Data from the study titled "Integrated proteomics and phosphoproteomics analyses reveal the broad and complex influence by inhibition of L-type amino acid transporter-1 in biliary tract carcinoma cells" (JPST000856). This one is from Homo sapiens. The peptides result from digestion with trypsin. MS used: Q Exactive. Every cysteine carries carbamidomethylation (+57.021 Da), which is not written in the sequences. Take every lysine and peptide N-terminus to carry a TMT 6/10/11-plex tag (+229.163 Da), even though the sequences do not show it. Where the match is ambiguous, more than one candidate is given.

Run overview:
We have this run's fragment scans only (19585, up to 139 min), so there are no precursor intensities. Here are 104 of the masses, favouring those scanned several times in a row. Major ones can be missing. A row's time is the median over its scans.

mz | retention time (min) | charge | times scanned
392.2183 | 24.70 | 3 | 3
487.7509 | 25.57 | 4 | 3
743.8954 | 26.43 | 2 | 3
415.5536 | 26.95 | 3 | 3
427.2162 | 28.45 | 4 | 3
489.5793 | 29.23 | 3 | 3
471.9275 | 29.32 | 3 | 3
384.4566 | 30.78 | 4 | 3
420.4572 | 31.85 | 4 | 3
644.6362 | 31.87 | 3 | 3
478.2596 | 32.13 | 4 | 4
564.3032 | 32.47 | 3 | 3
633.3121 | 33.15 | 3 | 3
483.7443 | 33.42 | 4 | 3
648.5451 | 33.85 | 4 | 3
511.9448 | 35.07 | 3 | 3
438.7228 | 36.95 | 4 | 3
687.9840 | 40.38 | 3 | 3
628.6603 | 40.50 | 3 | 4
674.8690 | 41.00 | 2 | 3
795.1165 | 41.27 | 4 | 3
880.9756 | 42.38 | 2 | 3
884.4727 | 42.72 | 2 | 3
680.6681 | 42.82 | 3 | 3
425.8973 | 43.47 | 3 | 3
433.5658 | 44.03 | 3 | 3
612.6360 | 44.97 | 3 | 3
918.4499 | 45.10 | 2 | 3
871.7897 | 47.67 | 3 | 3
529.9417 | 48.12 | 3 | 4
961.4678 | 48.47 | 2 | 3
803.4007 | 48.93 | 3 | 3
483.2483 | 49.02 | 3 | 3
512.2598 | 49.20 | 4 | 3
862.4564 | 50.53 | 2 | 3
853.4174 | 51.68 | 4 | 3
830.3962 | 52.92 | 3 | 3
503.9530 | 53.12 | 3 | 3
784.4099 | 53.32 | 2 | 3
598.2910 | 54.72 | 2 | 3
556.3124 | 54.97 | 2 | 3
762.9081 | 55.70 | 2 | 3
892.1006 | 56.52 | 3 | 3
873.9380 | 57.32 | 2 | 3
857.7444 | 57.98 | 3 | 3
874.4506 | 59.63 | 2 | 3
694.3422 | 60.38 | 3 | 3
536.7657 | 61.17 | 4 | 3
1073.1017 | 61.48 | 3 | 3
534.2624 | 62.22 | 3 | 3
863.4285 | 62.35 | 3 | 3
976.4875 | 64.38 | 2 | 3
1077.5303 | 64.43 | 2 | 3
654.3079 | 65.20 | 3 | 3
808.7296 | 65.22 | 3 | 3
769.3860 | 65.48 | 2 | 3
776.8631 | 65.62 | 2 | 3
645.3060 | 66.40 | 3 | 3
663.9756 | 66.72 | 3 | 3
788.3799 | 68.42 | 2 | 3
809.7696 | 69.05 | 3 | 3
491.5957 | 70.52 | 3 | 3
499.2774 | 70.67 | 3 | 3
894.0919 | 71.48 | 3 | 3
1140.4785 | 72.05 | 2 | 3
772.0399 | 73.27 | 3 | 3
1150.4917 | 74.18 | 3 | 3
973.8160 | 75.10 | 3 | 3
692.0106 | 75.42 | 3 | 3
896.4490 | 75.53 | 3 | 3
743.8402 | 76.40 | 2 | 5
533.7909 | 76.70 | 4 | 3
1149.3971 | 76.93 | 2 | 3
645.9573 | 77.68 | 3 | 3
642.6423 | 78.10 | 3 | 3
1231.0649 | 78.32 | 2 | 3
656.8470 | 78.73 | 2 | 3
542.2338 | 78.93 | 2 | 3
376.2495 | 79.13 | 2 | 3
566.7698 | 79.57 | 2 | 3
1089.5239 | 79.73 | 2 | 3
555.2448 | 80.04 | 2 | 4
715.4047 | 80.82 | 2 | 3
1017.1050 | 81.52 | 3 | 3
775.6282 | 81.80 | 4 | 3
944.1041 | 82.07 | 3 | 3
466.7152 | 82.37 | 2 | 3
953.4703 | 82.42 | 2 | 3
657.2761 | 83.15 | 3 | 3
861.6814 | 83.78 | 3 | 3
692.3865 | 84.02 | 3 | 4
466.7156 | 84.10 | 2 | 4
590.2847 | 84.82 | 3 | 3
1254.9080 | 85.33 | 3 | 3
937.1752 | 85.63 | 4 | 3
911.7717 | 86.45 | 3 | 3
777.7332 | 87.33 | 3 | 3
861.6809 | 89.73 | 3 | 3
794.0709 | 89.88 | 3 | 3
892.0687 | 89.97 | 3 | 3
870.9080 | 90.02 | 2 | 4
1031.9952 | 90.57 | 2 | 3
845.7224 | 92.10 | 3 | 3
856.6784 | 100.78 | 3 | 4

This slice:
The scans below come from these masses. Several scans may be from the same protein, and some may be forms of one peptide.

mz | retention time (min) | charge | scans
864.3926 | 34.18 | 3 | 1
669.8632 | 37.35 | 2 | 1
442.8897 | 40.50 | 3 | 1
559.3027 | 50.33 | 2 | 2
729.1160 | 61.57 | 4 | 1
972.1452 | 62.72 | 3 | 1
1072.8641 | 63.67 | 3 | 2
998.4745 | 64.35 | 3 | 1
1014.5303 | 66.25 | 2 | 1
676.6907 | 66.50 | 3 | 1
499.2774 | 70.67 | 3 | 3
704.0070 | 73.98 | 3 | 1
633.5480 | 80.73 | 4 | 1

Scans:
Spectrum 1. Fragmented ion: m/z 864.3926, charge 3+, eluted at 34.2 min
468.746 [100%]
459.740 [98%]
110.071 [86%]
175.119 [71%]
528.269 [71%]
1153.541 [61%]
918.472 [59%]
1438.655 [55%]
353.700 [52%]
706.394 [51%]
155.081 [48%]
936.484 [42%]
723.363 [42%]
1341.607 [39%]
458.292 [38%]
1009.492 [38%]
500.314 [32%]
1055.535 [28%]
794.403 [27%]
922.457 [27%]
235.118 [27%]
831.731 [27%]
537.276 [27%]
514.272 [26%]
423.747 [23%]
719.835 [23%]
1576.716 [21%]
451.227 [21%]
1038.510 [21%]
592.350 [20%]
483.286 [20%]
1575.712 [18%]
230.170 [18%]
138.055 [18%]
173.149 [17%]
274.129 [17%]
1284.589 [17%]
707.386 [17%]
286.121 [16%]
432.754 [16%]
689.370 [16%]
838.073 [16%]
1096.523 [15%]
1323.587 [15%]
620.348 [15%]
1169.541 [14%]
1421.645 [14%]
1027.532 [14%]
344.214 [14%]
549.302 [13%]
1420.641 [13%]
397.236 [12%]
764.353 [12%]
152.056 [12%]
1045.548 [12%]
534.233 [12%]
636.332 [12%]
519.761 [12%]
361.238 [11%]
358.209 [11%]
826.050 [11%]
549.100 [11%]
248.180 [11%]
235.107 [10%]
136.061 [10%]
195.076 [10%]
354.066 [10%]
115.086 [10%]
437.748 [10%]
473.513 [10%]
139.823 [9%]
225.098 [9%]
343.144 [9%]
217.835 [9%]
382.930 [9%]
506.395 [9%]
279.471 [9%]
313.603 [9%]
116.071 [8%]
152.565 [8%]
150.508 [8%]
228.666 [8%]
Leading candidate: NRHS(+79.97)PDHPGMGSSQASSSSSLR (0.99)
Protein: Mediator of RNA polymerase II transcription subunit 19 (MED19, A0JLT2)
Fragment matches:
imm H 110.071
internal PG 155.081
y1+ 175.119
cleaved tag 230.170
internal HP 235.118
internal PGM 286.121
internal PGMG 343.144
b1+ 344.214
b4-H3PO4++ 353.700
y3-NH3+ 358.209
b6-H3PO4++ 459.740
b2-NH3+ 483.286
b2+ 500.314
b7-H3PO4++ 528.269
y5+ 549.302
b3-NH3+ 620.348
y6+ 636.332
b4-H3PO4+ 706.394
y15++ 719.835
y7+ 723.363
y8+ 794.403
p-H3PO4+++ 831.731
b6-H3PO4+ 918.472
y9+ 922.457
y10+ 1009.492
b7-H3PO4+ 1055.535
y11+ 1096.523
y12+ 1153.541
y13+ 1284.589
y14-H2O+ 1323.587
y14+ 1341.607
y15-NH3+ 1421.645
y15+ 1438.655
y16+ 1575.712
y16+ iso1 1576.716

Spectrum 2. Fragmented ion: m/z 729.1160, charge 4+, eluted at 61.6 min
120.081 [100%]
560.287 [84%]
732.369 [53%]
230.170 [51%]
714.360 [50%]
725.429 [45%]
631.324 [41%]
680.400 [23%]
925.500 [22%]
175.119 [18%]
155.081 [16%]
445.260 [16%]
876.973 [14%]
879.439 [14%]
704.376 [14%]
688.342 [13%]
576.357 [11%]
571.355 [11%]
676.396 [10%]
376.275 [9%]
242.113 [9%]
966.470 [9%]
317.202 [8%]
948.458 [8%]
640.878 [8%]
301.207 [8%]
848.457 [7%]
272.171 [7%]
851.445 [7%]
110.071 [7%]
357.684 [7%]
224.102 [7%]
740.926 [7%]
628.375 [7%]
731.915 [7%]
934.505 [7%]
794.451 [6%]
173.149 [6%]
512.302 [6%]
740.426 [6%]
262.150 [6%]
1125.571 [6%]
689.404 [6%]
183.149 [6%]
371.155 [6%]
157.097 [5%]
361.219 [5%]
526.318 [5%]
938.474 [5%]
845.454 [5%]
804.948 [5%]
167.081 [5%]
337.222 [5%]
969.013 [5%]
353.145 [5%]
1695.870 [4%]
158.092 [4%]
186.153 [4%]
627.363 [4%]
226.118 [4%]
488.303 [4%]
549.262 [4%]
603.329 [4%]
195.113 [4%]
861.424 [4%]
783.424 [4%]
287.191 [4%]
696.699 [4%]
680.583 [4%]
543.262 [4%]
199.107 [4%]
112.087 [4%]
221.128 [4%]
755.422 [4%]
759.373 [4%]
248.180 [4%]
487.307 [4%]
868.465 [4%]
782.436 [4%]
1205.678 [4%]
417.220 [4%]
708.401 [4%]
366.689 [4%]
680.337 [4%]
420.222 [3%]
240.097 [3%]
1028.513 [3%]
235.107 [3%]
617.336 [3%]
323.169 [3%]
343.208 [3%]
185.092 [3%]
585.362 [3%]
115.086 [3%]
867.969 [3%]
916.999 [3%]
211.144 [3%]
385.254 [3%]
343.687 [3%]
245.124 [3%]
Leading candidate: SQDATFSPGSEQAEKS(+79.97)PGPIVSR (0.99)
Protein: Zinc finger C3HC-type protein 1 (ZC3HC1, Q86WB0)
Fragment matches:
imm R-NH3 112.087
imm F 120.081
internal PG 155.081
internal SP-CO 157.097
y1-NH3+ 158.092
internal SP-H2O 167.081
y1+ 175.119
internal PI-CO 183.149
internal SP 185.092
internal PI 211.144
internal SPG-H2O 224.102
cleaved tag 230.170
internal FS 235.107
internal SPG 242.113
y2-NH3+ 245.124
y2+ 262.150
b1+ 317.202
y3-H2O+ 343.208
y3+ 361.219
internal PGSE 371.155
b2+ 445.260
internal EK 487.307
b3-NH3+ 543.262
b3+ 560.287
y5+ 571.355
y9-H3PO4++ 576.357
a4+ 603.329
y6+ 628.375
b4+ 631.324
y10-H3PO4++ 640.878
y11-H3PO4++ 676.396
a5+ 704.376
y7-NH3+ 708.401
b5-H2O+ 714.360
y7+ 725.429
b5+ 732.369
y12-H3PO4++ 740.426
y12-H3PO4++ iso1 740.926
y8-H3PO4+ 794.451
y13-H3PO4++ 804.948
y14-H3PO4++ 848.457
a6+ 851.445
b6-H2O+ 861.424
y15-H3PO4++ 876.973
b6+ 879.439
y16-H3PO4++ 925.500
a7+ 938.474
b7-H2O+ 948.458
b7+ 966.470
y17-H3PO4++ 969.013

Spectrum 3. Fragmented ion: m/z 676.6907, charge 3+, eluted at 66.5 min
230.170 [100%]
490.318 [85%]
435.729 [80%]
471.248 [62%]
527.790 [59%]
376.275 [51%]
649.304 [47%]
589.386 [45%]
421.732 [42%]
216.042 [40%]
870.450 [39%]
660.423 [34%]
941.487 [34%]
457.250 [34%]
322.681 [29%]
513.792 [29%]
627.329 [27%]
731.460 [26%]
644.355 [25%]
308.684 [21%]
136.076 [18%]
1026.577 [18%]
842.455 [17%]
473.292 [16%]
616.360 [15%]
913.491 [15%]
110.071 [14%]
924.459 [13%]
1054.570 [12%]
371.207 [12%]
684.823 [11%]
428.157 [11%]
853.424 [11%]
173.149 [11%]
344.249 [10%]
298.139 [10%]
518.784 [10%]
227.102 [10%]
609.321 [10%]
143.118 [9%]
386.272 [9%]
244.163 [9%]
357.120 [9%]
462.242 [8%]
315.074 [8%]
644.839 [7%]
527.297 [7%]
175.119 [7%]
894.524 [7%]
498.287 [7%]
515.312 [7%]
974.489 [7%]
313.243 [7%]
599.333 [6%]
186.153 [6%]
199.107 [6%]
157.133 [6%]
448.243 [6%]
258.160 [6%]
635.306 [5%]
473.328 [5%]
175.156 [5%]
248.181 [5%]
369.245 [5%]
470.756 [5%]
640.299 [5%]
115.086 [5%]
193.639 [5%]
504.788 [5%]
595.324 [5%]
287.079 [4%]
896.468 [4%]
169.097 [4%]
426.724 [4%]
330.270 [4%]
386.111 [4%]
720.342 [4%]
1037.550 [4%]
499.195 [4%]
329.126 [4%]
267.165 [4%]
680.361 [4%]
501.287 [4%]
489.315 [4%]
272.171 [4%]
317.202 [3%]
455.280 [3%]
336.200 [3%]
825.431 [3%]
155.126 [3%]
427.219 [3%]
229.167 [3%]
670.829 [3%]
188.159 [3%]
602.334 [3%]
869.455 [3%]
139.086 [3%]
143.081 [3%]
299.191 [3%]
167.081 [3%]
Leading candidate: REEPEALY(+79.97)AAVNK (0.99)
Protein: Intersectin-2 (ITSN2, Q9NZM3)
Fragment matches:
internal AA-CO 115.086
imm Y 136.076
internal AA 143.081
b1++ 193.639
internal EP-CO 199.107
imm Y(ph) 216.042
internal EP 227.102
cleaved tag 230.170
b2++ 258.160
internal Y(+79.97)A-CO 287.079
internal PEA 298.139
internal Y(+79.97)A 315.074
b3++ 322.681
internal LY(+79.97)-CO 329.126
internal LY(+79.97) 357.120
b4++ 371.207
y1+ 376.275
internal Y(+79.97)AA 386.111
b1+ 386.272
b5-H2O++ 426.724
b5-NH3++ 427.219
internal ALY(+79.97) 428.157
b5++ 435.729
b6-H2O++ 462.242
b6++ 471.248
y2-NH3+ 473.292
y2+ 490.318
b2-NH3+ 498.287
internal ALY(+79.97)A 499.195
b2+ 515.312
b7-H2O++ 518.784
b7++ 527.790
y3+ 589.386
a3+ 616.360
b3-NH3+ 627.329
b8-H2O++ 640.299
b3+ 644.355
b8++ 649.304
y4+ 660.423
b9++ 684.823
b10++ 720.342
y5+ 731.460
a5+ 842.455
b5-NH3+ 853.424
b5+ 870.450
a6+ 913.491
b6-NH3+ 924.459
b6+ 941.487
y6+ 974.489
a7+ 1026.577
b7-NH3+ 1037.550
b7+ 1054.570

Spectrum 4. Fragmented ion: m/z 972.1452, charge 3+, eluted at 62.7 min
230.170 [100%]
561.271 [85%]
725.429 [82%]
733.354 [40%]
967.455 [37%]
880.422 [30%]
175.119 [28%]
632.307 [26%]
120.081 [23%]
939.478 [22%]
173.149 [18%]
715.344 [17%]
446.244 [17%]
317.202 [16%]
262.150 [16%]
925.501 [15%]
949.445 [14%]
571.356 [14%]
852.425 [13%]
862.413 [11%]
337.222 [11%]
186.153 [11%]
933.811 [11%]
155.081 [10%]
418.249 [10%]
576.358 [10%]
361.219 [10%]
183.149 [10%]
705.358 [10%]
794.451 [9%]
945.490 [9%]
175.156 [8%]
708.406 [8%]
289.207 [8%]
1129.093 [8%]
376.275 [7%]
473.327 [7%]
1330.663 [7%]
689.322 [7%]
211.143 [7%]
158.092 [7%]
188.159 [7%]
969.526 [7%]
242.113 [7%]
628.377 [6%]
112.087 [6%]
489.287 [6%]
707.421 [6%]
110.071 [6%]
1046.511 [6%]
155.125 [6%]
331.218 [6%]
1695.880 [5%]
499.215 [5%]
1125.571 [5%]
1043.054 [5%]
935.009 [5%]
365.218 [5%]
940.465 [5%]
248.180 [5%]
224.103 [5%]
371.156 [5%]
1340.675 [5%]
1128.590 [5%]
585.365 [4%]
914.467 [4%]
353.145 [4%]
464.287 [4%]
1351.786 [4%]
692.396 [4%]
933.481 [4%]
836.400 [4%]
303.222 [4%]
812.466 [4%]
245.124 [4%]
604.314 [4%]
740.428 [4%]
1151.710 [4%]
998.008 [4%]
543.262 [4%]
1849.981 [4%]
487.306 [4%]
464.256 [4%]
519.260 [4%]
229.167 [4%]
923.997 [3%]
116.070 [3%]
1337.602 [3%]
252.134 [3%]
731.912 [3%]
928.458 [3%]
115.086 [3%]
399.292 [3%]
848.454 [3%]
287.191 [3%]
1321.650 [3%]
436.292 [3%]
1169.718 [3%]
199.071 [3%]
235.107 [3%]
Relative to scan 2, this peptide measures about 0.98 Da heavier. Recurring here: that scan's b1+, y1+, y2+, y3+, y5+, y6+ and y7+. Shifted by that mass: scan 2's b2+ to 446.244, b3+ to 561.271, b4+ to 632.307.
Leading candidate: SQ(+0.98)DAT(+79.97)FSPGSEQAEKSPGPIVSR (0.90)
Protein: Zinc finger C3HC-type protein 1 (ZC3HC1, Q86WB0)
Fragment matches:
imm R-NH3 112.087
imm F 120.081
internal PG 155.081
y1-NH3+ 158.092
y1+ 175.119
internal PI-CO 183.149
internal PI 211.143
internal SPG-H2O 224.103
cleaved tag 230.170
internal FS 235.107
internal SPG 242.113
y2-NH3+ 245.124
internal PGP 252.134
y2+ 262.150
a1+ 289.207
b1+ 317.202
y3+ 361.219
internal PGPI 365.218
internal PGSE 371.156
a2+ 418.249
b2+ 446.244
internal PGPIV 464.287
internal EK 487.306
internal PGSEQ 499.215
b3-H2O+ 543.262
b3+ 561.271
y5+ 571.356
y9-H2O++ 576.358
y9++ 585.365
a4+ 604.314
y6+ 628.377
b4+ 632.307
y7-H2O+ 707.421
y7-NH3+ 708.406
b5-H3PO4+ 715.344
y7+ 725.429
y12-H2O++ 740.428
y8-H2O+ 794.451
y8+ 812.466
b6-H3PO4+ 862.413
y16-H2O++ 925.501
p-H3PO4+++ 939.478
b7-H3PO4+ 949.445
y20-H3PO4++ 1128.590
y20-H3PO4++ iso1 1129.093
y9-H2O+ 1151.710
y9+ 1169.718
y11-H2O+ 1351.786
y16-H2O+ 1849.981

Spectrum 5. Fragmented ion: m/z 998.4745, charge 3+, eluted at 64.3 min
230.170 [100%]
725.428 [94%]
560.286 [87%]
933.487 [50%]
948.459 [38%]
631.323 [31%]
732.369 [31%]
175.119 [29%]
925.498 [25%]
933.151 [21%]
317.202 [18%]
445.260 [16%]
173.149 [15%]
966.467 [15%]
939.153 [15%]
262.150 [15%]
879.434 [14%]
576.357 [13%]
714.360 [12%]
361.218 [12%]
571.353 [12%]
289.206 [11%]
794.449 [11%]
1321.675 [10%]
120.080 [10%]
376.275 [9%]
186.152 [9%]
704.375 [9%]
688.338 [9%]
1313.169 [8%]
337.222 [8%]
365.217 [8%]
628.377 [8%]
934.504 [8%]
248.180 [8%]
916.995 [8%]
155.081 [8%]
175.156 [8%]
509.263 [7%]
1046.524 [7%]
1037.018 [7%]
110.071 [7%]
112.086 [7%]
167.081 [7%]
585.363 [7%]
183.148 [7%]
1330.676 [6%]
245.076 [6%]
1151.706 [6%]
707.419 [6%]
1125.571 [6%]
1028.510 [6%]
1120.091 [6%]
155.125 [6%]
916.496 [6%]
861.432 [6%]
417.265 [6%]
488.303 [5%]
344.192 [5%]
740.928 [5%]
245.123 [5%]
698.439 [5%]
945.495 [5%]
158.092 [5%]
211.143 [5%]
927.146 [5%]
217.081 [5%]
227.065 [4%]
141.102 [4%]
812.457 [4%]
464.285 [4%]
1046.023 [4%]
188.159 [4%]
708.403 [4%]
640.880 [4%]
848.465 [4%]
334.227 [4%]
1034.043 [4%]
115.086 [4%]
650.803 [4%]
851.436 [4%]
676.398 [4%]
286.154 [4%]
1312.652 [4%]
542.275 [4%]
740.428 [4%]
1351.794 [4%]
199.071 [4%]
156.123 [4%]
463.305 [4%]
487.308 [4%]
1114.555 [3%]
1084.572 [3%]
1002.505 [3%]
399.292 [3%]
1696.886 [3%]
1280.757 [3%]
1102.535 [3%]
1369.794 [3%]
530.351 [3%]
Compared with scan 2, this peptide measures about 79.97 Da heavier. Recurring here: that scan's b5+, b6+, y1+, y2+, y3+, y5+, y6+ and y7+.
Leading candidate: SQDATFS(+79.97)PGSEQAEKS(+79.97)PGPIVSR (0.95)
Protein: Zinc finger C3HC-type protein 1 (ZC3HC1, Q86WB0)
Fragment matches:
imm R-NH3 112.086
imm F 120.080
internal PG 155.081
y1-NH3+ 158.092
y1+ 175.119
internal PI-CO 183.148
internal SE-H2O 199.071
internal PI 211.143
internal SE 217.081
cleaved tag 230.170
y2-NH3+ 245.123
y2+ 262.150
a1+ 289.206
b1+ 317.202
y3-NH3+ 344.192
y3+ 361.218
internal PGPI 365.217
a2+ 417.265
b2+ 445.260
internal PGPIV 464.285
internal EK 487.308
b3-H2O+ 542.275
b3+ 560.286
y5+ 571.353
y9-H3PO4++ 576.357
y6+ 628.377
b4+ 631.323
y10-H3PO4++ 640.880
y11-H3PO4++ 676.398
a5+ 704.375
y7-H2O+ 707.419
y7-NH3+ 708.403
b5-H2O+ 714.360
y7+ 725.428
b5+ 732.369
y12-H3PO4++ 740.428
y12-H3PO4++ iso1 740.928
y8-H3PO4+ 794.449
y14-H3PO4++ 848.465
b6-H2O+ 861.432
b6+ 879.434
y16-H3PO4++ 925.498
b7-H3PO4+ 948.459
b15-H3PO4++ 1002.505
b9-H3PO4+ 1102.535
y9-H3PO4+ 1151.706
y10-H3PO4+ 1280.757
y11-H3PO4+ 1351.794

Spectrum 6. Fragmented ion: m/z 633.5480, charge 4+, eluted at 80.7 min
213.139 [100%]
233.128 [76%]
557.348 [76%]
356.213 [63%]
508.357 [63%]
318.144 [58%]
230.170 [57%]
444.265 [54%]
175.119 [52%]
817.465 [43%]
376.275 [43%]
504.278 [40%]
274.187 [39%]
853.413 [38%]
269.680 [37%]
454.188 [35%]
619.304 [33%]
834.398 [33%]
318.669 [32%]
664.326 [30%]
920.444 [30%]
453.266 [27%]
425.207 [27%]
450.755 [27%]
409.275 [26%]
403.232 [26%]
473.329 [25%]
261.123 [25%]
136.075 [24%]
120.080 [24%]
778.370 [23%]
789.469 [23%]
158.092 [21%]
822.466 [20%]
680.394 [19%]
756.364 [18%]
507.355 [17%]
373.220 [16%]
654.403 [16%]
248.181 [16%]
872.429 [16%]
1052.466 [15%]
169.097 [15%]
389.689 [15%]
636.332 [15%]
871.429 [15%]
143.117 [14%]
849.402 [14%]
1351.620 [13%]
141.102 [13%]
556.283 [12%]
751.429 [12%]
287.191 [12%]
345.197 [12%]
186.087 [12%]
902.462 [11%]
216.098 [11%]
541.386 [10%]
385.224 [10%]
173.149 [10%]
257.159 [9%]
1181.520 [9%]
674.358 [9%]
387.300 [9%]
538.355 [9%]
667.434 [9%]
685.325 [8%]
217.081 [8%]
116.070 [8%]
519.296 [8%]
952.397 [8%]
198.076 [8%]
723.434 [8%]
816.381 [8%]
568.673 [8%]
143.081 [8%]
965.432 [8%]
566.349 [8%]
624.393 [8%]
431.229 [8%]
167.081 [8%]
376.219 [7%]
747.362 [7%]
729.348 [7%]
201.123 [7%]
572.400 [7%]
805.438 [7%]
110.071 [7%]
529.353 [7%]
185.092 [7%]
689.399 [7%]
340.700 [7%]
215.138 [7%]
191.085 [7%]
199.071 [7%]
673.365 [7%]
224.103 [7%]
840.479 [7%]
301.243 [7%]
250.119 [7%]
Leading candidate: GS(+79.97)PLNAAPYGIESMSQDTEVR (0.99)
Protein: Tyrosine-protein phosphatase non-receptor type 1 (PTPN1, P18031)
Fragment matches:
imm Y 136.075
y1-NH3+ 158.092
y1+ 175.119
cleaved tag 230.170
y2-NH3+ 257.159
y2+ 274.187
b1+ 287.191
internal PYG 318.144
b2-H3PO4+ 356.213
y3-H2O+ 385.224
y3+ 403.232
internal PYGI 431.229
b3-H3PO4+ 453.266
b2+ 454.188
y4+ 504.278
b4-H3PO4+ 566.349
y5+ 619.304
a4+ 636.332
b4+ 664.326
b5-H3PO4+ 680.394
y6-H2O+ 729.348
y6+ 747.362
b6-H3PO4+ 751.429
b5+ 778.370
y7-H2O+ 816.381
b7-H3PO4+ 822.466
y7+ 834.398
b6+ 849.402
b7+ 920.444
y8+ 965.432
y9+ 1052.466
y10+ 1181.520
y12+ 1351.620

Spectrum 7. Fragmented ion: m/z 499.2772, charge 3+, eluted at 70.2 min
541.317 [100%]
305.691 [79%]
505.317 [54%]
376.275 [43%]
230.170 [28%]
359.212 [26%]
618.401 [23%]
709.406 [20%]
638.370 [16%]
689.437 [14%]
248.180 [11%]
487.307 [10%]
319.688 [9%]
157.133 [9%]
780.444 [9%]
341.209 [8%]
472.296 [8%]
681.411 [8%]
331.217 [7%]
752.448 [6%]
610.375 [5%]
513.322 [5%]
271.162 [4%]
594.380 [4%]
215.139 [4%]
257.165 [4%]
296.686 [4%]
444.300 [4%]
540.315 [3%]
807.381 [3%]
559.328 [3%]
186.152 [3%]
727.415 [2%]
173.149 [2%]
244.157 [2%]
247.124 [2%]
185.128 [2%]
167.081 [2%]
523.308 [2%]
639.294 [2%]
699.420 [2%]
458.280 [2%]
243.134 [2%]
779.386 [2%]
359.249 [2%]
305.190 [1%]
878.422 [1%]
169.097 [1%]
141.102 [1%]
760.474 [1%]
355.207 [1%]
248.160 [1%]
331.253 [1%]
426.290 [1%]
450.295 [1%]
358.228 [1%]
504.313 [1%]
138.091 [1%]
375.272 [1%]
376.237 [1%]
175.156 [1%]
Leading candidate: ELS(+79.97)PAALEK (0.99)
Protein: Surfeit locus protein 6 (SURF6, O75683)
Fragment matches:
internal PA-CO 141.102
internal AL-CO 157.133
internal PA 169.097
internal AL 185.128
internal LE-CO 215.139
cleaved tag 230.170
internal LE 243.134
y2-H2O++ 244.157
a1+ 331.217
b1+ 359.212
y1-NH3+ 359.249
y1+ 376.275
a2+ 444.300
b2+ 472.296
y2-H2O+ 487.307
y2+ 505.317
b3-H3PO4+ 541.317
y3+ 618.401
b4-H3PO4+ 638.370
b3+ 639.294
y4+ 689.437
b5-H3PO4+ 709.406
y5+ 760.474
a5+ 779.386
b6-H3PO4+ 780.444
b5+ 807.381
b6+ 878.422

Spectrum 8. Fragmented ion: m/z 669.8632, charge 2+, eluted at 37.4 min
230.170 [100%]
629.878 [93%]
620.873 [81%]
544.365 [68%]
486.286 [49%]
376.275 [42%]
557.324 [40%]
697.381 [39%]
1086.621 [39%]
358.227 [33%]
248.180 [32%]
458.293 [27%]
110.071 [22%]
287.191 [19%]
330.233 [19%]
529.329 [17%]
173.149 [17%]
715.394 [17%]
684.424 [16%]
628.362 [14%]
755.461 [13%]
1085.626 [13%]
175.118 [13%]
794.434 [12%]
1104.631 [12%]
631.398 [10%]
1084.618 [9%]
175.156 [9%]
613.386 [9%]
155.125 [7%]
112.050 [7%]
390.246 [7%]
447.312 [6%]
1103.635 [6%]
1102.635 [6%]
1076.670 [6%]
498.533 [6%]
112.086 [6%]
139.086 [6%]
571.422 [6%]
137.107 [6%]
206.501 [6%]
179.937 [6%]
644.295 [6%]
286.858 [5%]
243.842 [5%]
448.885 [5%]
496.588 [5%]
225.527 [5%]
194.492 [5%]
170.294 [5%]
Leading candidate: GAQAAS(+79.97)PAK (0.99)
Protein: Tyrosine-protein phosphatase non-receptor type 1 (PTPN1, P18031)
Fragment matches:
cleaved tag 230.170
b1+ 287.191
a2+ 330.233
b2+ 358.227
y1+ 376.275
y2+ 447.312
a3+ 458.293
b3+ 486.286
a4+ 529.329
y3+ 544.365
b4+ 557.324
y4-H3PO4+ 613.386
p-H3PO4++ 620.873
b5+ 628.362
y5-H3PO4+ 684.424
b6-H3PO4+ 697.381
y6-H3PO4+ 755.461
b7-H3PO4+ 794.434

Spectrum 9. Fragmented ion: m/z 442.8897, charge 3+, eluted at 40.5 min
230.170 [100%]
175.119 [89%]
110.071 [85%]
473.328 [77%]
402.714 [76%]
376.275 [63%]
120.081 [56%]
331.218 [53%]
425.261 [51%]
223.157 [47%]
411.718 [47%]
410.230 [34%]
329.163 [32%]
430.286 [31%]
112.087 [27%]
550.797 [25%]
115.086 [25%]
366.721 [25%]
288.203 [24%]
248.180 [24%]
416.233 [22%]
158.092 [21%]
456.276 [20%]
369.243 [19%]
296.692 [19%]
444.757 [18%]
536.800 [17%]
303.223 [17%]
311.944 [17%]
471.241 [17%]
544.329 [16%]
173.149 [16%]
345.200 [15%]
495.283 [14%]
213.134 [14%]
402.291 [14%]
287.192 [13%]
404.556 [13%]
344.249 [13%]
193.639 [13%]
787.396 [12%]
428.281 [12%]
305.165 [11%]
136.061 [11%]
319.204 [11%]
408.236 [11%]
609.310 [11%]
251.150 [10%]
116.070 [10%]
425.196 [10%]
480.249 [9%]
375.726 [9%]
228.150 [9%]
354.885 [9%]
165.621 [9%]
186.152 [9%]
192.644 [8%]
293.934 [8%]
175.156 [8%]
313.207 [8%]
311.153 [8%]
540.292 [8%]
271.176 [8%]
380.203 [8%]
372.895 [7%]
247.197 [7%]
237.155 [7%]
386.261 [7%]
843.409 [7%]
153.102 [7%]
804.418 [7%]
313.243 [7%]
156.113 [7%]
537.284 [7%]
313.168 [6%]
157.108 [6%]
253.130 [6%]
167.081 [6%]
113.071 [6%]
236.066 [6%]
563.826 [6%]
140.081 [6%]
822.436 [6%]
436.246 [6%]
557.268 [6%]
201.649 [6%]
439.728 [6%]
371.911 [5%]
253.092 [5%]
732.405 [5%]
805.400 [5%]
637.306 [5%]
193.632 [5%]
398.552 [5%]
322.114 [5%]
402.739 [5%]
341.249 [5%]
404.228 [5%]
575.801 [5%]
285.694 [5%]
Leading candidate: RSFS(+79.97)DHIR (0.95)
Protein: Isoform 6 of Rho GTPase-activating protein 7 (DLC1, Q96QB1-6)
Fragment matches:
imm H 110.071
imm R-NH3 112.087
imm F 120.081
y1-H2O+ 157.108
y1-NH3+ 158.092
y1+ 175.119
b1++ 193.639
y3++ 213.134
b2-H2O++ 228.150
cleaved tag 230.170
b2++ 237.155
y2-NH3+ 271.176
y2+ 288.203
b4-H3PO4++ 345.200
b5-H3PO4++ 402.714
y3-NH3+ 408.236
p-H3PO4+++ 410.230
y3+ 425.261
b2-NH3+ 456.276
b6-H3PO4++ 471.241
y4+ 540.292
y5-H3PO4+ 609.310
b5-H3PO4+ 804.418
y7-H3PO4+ 843.409

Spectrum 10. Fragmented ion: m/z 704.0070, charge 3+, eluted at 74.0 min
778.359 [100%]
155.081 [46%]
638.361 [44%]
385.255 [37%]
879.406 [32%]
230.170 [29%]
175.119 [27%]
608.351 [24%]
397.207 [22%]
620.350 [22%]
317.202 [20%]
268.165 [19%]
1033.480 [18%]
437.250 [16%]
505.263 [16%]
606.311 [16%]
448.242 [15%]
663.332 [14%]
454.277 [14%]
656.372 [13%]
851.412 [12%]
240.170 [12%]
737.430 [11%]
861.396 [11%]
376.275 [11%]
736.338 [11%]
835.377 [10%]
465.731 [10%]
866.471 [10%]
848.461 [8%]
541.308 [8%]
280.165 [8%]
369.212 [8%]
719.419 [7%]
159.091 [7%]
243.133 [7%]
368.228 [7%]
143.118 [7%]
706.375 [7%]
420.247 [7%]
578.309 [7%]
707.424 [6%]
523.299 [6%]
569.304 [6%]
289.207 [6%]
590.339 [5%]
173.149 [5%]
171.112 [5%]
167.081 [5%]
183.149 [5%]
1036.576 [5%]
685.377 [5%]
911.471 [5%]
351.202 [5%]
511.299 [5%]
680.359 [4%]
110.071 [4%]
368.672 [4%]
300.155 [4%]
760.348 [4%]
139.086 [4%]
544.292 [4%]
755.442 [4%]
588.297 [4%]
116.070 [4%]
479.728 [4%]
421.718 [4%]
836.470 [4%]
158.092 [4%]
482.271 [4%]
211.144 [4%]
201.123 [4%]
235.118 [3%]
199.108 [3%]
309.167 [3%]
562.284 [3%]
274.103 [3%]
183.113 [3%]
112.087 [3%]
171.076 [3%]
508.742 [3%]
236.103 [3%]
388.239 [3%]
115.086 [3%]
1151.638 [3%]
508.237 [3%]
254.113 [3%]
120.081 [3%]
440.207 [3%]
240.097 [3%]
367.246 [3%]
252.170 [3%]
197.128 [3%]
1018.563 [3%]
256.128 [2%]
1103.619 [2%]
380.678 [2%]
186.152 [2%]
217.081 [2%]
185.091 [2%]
Leading candidate: SMGTGDTPGLEVPSS(+79.97)PLR (0.98)
Protein: Zinc finger C3HC-type protein 1 (ZC3HC1, Q86WB0)
Fragment matches:
imm R-NH3 112.087
internal GL-CO 143.118
internal PG 155.081
y1-NH3+ 158.092
internal PS-H2O 167.081
internal GL 171.112
y1+ 175.119
internal PL-CO 183.149
internal PS 185.091
internal VP 197.128
internal TP 199.108
internal PL 211.144
internal DT 217.081
cleaved tag 230.170
internal LE 243.133
internal TPG 256.128
internal PGL 268.165
internal TGD 274.103
a1+ 289.207
internal GLE 300.155
b1+ 317.202
y3-H2O+ 367.246
y3-NH3+ 368.228
y6++ 368.672
internal TPGL 369.212
y3+ 385.255
internal PGLE 397.207
a2+ 420.247
b2+ 448.242
y4-H3PO4+ 454.277
b3+ 505.263
y5-H3PO4+ 541.308
b4-H2O+ 588.297
b4+ 606.311
y6-H3PO4+ 638.361
b5+ 663.332
y6+ 736.338
y7-H3PO4+ 737.430
b6-H2O+ 760.348
b6+ 778.359
a7+ 851.412
b7-H2O+ 861.396
y8-H3PO4+ 866.471
b7+ 879.406
b9+ 1033.480
y10-H3PO4+ 1036.576

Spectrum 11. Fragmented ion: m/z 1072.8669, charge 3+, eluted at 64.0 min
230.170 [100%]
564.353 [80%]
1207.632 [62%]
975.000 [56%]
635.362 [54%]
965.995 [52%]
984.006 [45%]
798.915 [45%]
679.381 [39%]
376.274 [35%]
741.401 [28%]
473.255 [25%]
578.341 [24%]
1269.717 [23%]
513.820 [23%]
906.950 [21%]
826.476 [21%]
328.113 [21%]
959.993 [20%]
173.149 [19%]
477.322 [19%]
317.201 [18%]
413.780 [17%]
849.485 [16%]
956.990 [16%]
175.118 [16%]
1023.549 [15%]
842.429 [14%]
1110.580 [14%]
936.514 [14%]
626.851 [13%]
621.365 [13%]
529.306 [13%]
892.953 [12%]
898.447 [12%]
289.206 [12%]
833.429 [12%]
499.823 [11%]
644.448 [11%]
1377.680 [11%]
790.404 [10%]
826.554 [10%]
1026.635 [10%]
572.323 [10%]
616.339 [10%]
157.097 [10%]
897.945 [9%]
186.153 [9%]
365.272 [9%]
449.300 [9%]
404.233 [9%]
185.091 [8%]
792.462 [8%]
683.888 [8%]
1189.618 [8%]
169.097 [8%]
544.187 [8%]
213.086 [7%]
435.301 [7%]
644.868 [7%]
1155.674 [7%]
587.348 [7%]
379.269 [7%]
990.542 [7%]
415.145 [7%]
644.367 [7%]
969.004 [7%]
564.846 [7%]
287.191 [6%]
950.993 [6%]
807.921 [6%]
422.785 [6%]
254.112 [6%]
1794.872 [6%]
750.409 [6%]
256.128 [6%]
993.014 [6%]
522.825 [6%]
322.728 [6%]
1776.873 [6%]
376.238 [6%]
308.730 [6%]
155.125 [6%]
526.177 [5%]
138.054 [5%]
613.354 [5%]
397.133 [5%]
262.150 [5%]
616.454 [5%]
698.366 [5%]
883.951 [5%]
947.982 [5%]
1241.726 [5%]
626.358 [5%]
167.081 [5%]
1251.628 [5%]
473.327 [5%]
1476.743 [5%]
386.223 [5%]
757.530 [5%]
Leading candidate: GKLSAEENPDDSEVPS(+79.97)SSGIN(+0.98)STK (0.90)
Protein: General transcription factor 3C polypeptide 3 (GTF3C3, Q9Y5Q9)
Fragment matches:
internal PD-CO 185.091
internal PD 213.086
cleaved tag 230.170
b1+ 287.191
b2++ 322.728
internal PDD 328.113
y1+ 376.274
b3++ 379.269
b4-H2O++ 413.780
internal PDDS 415.145
b4++ 422.785
b5-H2O++ 449.300
y2+ 477.322
b6-H2O++ 513.820
b6++ 522.825
internal PDDSE 544.187
y3+ 564.353
b7-H2O++ 578.341
b7++ 587.348
a2+ 616.454
b8-H2O++ 635.362
b8++ 644.367
b2+ 644.448
b8++ iso1 644.868
y4+ 679.381
b9-H2O++ 683.888
b10-H2O++ 741.401
b10++ 750.409
b3+ 757.530
y5+ 792.462
b11-H2O++ 798.915
b11++ 807.921
b4-H2O+ 826.554
b12-H2O++ 842.429
y6+ 849.485
b13-H2O++ 906.950
y7+ 936.514
y8+ 1023.549
b6-H2O+ 1026.635
b7-H2O+ 1155.674
y10-H3PO4+ 1189.618
b8-H2O+ 1269.717

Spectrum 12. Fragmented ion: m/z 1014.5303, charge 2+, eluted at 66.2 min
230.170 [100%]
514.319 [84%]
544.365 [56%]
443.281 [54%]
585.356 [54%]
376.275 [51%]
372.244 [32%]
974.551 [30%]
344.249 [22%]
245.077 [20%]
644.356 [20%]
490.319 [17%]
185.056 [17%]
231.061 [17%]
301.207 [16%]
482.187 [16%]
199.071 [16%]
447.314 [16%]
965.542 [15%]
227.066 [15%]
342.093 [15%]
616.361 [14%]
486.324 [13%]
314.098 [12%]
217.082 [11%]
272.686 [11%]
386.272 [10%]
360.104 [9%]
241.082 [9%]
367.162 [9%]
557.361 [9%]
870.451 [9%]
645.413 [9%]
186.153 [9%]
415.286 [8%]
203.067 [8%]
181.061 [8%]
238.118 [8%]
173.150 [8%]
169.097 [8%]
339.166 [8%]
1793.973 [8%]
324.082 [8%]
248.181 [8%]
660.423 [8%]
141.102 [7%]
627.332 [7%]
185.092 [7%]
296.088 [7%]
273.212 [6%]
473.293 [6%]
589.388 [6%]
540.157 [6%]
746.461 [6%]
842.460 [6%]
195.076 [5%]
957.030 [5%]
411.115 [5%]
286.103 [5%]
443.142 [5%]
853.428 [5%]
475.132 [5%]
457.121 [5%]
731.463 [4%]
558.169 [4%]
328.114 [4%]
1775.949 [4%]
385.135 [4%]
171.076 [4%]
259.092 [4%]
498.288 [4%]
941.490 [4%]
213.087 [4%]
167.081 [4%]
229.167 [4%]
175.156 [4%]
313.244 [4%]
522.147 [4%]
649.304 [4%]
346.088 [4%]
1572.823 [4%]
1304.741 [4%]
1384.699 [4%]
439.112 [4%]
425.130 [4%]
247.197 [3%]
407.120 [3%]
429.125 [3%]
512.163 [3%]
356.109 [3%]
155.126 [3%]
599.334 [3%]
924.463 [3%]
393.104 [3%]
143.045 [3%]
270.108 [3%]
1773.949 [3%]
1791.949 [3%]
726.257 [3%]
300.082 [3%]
The same neutral mass as scan 3, at another charge and at about the same time. Shared peaks include that scan's b5+, b6+, b8++, y1+, y2+, y3+, y4+ and y5+.
Leading candidate: REEPEALY(+79.97)AAVNK (0.99)
Protein: Intersectin-2 (ITSN2, Q9NZM3)
Fragment matches:
cleaved tag 230.170
y1+ 376.275
b1+ 386.272
y2-NH3+ 473.293
y2+ 490.319
b2-NH3+ 498.288
y3+ 589.388
a3+ 616.361
b3-NH3+ 627.332
b3+ 644.356
b8++ 649.304
y4+ 660.423
y5+ 731.463
a5+ 842.460
b5-NH3+ 853.428
b5+ 870.451
b6-NH3+ 924.463
b6+ 941.490
p-H3PO4++ 965.542
y10+ 1384.699

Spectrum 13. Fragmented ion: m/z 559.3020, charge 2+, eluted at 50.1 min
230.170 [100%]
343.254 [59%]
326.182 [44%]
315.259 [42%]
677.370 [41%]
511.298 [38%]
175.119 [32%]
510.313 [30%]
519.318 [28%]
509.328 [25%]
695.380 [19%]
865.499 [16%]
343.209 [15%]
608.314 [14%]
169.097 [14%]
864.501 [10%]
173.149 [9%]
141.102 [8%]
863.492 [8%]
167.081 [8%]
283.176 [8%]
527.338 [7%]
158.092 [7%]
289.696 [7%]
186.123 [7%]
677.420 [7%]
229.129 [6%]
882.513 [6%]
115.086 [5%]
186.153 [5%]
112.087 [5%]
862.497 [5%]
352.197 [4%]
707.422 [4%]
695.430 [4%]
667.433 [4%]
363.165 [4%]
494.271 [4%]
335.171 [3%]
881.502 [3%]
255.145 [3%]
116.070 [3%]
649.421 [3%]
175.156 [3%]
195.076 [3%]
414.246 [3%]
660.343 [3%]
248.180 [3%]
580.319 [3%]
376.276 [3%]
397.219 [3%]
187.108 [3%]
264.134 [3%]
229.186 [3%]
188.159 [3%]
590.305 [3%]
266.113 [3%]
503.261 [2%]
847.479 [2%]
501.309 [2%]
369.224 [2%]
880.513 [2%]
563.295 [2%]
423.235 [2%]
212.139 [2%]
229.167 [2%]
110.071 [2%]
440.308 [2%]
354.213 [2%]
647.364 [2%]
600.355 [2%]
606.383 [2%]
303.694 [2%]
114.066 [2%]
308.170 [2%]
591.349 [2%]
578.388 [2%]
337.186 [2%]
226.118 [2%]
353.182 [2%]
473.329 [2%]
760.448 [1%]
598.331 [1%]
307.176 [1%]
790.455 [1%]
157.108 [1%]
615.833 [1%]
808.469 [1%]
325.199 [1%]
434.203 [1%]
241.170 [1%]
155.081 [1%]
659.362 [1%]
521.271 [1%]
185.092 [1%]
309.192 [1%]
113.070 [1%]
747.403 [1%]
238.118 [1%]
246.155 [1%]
Leading candidate: LPS(+79.97)PAPAR (0.99)
Protein: MICAL-like protein 2 (MICALL2, Q8IY33)
Fragment matches:
imm R-NH3 112.087
internal PA-CO 141.102
y1-H2O+ 157.108
y1-NH3+ 158.092
internal PA 169.097
y1+ 175.119
y2-NH3+ 229.129
cleaved tag 230.170
y2+ 246.155
a1+ 315.259
y3-H2O+ 325.199
y3-NH3+ 326.182
internal PAPA 337.186
y3+ 343.209
b1+ 343.254
y4-NH3+ 397.219
y4+ 414.246
b2+ 440.308
y5-NH3+ 494.271
b3-H3PO4+ 509.328
p-H3PO4++ 510.313
y5+ 511.298
y6-H3PO4+ 580.319
b4-H3PO4+ 606.383
y7-H3PO4+ 677.370
b5-H3PO4+ 677.420

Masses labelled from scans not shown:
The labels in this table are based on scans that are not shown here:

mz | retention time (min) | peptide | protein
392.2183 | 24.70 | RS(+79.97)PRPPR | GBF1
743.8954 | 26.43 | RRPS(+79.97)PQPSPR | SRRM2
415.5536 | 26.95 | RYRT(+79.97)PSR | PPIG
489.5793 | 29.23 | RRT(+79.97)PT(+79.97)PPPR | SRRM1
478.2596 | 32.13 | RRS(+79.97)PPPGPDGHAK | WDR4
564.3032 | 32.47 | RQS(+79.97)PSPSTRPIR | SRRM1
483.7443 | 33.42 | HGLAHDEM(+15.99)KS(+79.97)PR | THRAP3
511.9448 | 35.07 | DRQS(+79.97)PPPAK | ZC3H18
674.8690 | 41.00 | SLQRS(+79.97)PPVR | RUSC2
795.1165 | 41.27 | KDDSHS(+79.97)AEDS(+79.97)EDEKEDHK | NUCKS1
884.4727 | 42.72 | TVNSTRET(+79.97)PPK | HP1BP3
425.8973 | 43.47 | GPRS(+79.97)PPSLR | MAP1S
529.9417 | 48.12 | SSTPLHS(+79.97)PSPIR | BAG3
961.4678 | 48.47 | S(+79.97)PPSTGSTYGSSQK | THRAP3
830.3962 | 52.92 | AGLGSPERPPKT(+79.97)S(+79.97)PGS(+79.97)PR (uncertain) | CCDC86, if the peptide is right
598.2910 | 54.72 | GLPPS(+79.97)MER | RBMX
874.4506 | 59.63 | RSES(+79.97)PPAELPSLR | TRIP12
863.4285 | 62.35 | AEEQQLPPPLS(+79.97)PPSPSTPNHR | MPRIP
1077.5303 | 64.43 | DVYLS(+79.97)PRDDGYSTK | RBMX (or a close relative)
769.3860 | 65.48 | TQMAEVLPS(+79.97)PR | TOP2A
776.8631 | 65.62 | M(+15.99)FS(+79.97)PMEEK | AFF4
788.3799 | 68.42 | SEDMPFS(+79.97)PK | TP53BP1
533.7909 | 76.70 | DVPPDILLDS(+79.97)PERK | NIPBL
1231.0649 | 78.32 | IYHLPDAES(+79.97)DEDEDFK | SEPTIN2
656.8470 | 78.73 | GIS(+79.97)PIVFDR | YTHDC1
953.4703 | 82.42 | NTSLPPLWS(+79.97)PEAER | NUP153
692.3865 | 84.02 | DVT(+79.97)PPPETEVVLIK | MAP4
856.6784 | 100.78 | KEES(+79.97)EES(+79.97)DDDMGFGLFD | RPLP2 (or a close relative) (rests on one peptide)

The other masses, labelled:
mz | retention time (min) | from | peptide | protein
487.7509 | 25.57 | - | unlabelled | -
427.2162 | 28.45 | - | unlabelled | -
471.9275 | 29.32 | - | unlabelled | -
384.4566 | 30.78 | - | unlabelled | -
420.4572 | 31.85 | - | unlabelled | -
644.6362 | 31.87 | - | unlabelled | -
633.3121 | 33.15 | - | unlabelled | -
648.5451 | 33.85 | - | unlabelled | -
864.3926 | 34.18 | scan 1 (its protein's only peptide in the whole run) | NRHS(+79.97)PDHPGMGSSQASSSSSLR | MED19 (rests on one peptide)
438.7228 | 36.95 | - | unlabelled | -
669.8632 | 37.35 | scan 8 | GAQAAS(+79.97)PAK | PTPN1
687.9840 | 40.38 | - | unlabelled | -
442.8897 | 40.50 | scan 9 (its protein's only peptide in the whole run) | RSFS(+79.97)DHIR | DLC1 (rests on one peptide)
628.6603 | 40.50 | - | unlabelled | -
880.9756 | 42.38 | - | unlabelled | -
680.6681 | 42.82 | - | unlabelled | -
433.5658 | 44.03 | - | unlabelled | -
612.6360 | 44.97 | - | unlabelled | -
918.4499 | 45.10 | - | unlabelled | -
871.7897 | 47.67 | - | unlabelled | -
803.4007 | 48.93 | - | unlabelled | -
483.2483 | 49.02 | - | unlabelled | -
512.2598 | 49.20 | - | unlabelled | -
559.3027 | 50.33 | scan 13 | LPS(+79.97)PAPAR | MICALL2
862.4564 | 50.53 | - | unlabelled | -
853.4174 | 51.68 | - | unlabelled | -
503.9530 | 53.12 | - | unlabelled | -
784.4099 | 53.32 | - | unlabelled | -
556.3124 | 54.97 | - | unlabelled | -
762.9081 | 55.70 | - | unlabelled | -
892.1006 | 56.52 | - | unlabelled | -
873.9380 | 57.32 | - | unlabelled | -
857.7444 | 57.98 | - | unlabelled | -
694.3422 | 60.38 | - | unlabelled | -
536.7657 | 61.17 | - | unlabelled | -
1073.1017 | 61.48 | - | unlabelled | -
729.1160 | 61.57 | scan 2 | SQDATFSPGSEQAEKS(+79.97)PGPIVSR | ZC3HC1
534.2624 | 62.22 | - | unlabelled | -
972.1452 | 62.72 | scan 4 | SQ(+0.98)DAT(+79.97)FSPGSEQAEKSPGPIVSR | ZC3HC1
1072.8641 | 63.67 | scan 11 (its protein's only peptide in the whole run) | GKLSAEENPDDSEVPS(+79.97)SSGIN(+0.98)STK | GTF3C3 (rests on one peptide)
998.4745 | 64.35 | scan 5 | SQDATFS(+79.97)PGSEQAEKS(+79.97)PGPIVSR | ZC3HC1
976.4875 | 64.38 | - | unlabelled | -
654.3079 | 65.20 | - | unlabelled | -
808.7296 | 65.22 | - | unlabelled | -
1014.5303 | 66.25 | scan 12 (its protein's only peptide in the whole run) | REEPEALY(+79.97)AAVNK | ITSN2 (rests on one peptide)
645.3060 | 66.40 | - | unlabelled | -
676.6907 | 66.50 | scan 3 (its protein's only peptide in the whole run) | REEPEALY(+79.97)AAVNK | ITSN2 (rests on one peptide)
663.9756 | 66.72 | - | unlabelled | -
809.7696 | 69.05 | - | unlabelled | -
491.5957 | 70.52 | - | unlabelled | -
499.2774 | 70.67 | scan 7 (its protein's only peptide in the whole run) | ELS(+79.97)PAALEK | SURF6 (rests on one peptide)
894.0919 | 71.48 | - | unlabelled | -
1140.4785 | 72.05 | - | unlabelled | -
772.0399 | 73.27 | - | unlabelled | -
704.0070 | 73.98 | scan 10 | SMGTGDTPGLEVPSS(+79.97)PLR | ZC3HC1
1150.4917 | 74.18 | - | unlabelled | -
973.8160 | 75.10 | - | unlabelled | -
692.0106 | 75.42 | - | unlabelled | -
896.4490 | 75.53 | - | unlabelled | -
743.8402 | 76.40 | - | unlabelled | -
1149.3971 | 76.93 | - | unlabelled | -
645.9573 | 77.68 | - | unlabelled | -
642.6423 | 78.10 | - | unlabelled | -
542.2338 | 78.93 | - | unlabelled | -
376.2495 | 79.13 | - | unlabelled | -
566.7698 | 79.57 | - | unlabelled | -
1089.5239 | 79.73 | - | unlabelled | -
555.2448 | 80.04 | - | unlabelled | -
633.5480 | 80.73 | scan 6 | GS(+79.97)PLNAAPYGIESMSQDTEVR | PTPN1
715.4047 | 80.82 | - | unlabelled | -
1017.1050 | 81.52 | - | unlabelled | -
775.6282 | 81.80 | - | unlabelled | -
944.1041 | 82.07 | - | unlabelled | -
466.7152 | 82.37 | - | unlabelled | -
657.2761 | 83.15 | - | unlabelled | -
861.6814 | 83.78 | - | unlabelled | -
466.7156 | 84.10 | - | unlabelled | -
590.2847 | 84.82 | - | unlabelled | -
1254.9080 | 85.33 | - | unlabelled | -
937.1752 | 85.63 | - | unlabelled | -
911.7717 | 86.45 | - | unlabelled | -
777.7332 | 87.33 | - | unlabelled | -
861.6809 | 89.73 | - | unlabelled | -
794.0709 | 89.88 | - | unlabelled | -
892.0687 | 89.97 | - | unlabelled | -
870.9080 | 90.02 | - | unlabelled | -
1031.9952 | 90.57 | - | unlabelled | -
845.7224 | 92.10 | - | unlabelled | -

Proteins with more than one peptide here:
- Scans 2, 4, 5 and 10: 2 peptides of Zinc finger C3HC-type protein 1 (ZC3HC1, Q86WB0). These scans cover residues 329-351 and 381-398 of its 502 residues.
- Scans 6 and 8: 2 peptides of Tyrosine-protein phosphatase non-receptor type 1 (PTPN1, P18031). These scans cover residues 351-371 and 381-389 of its 435 residues.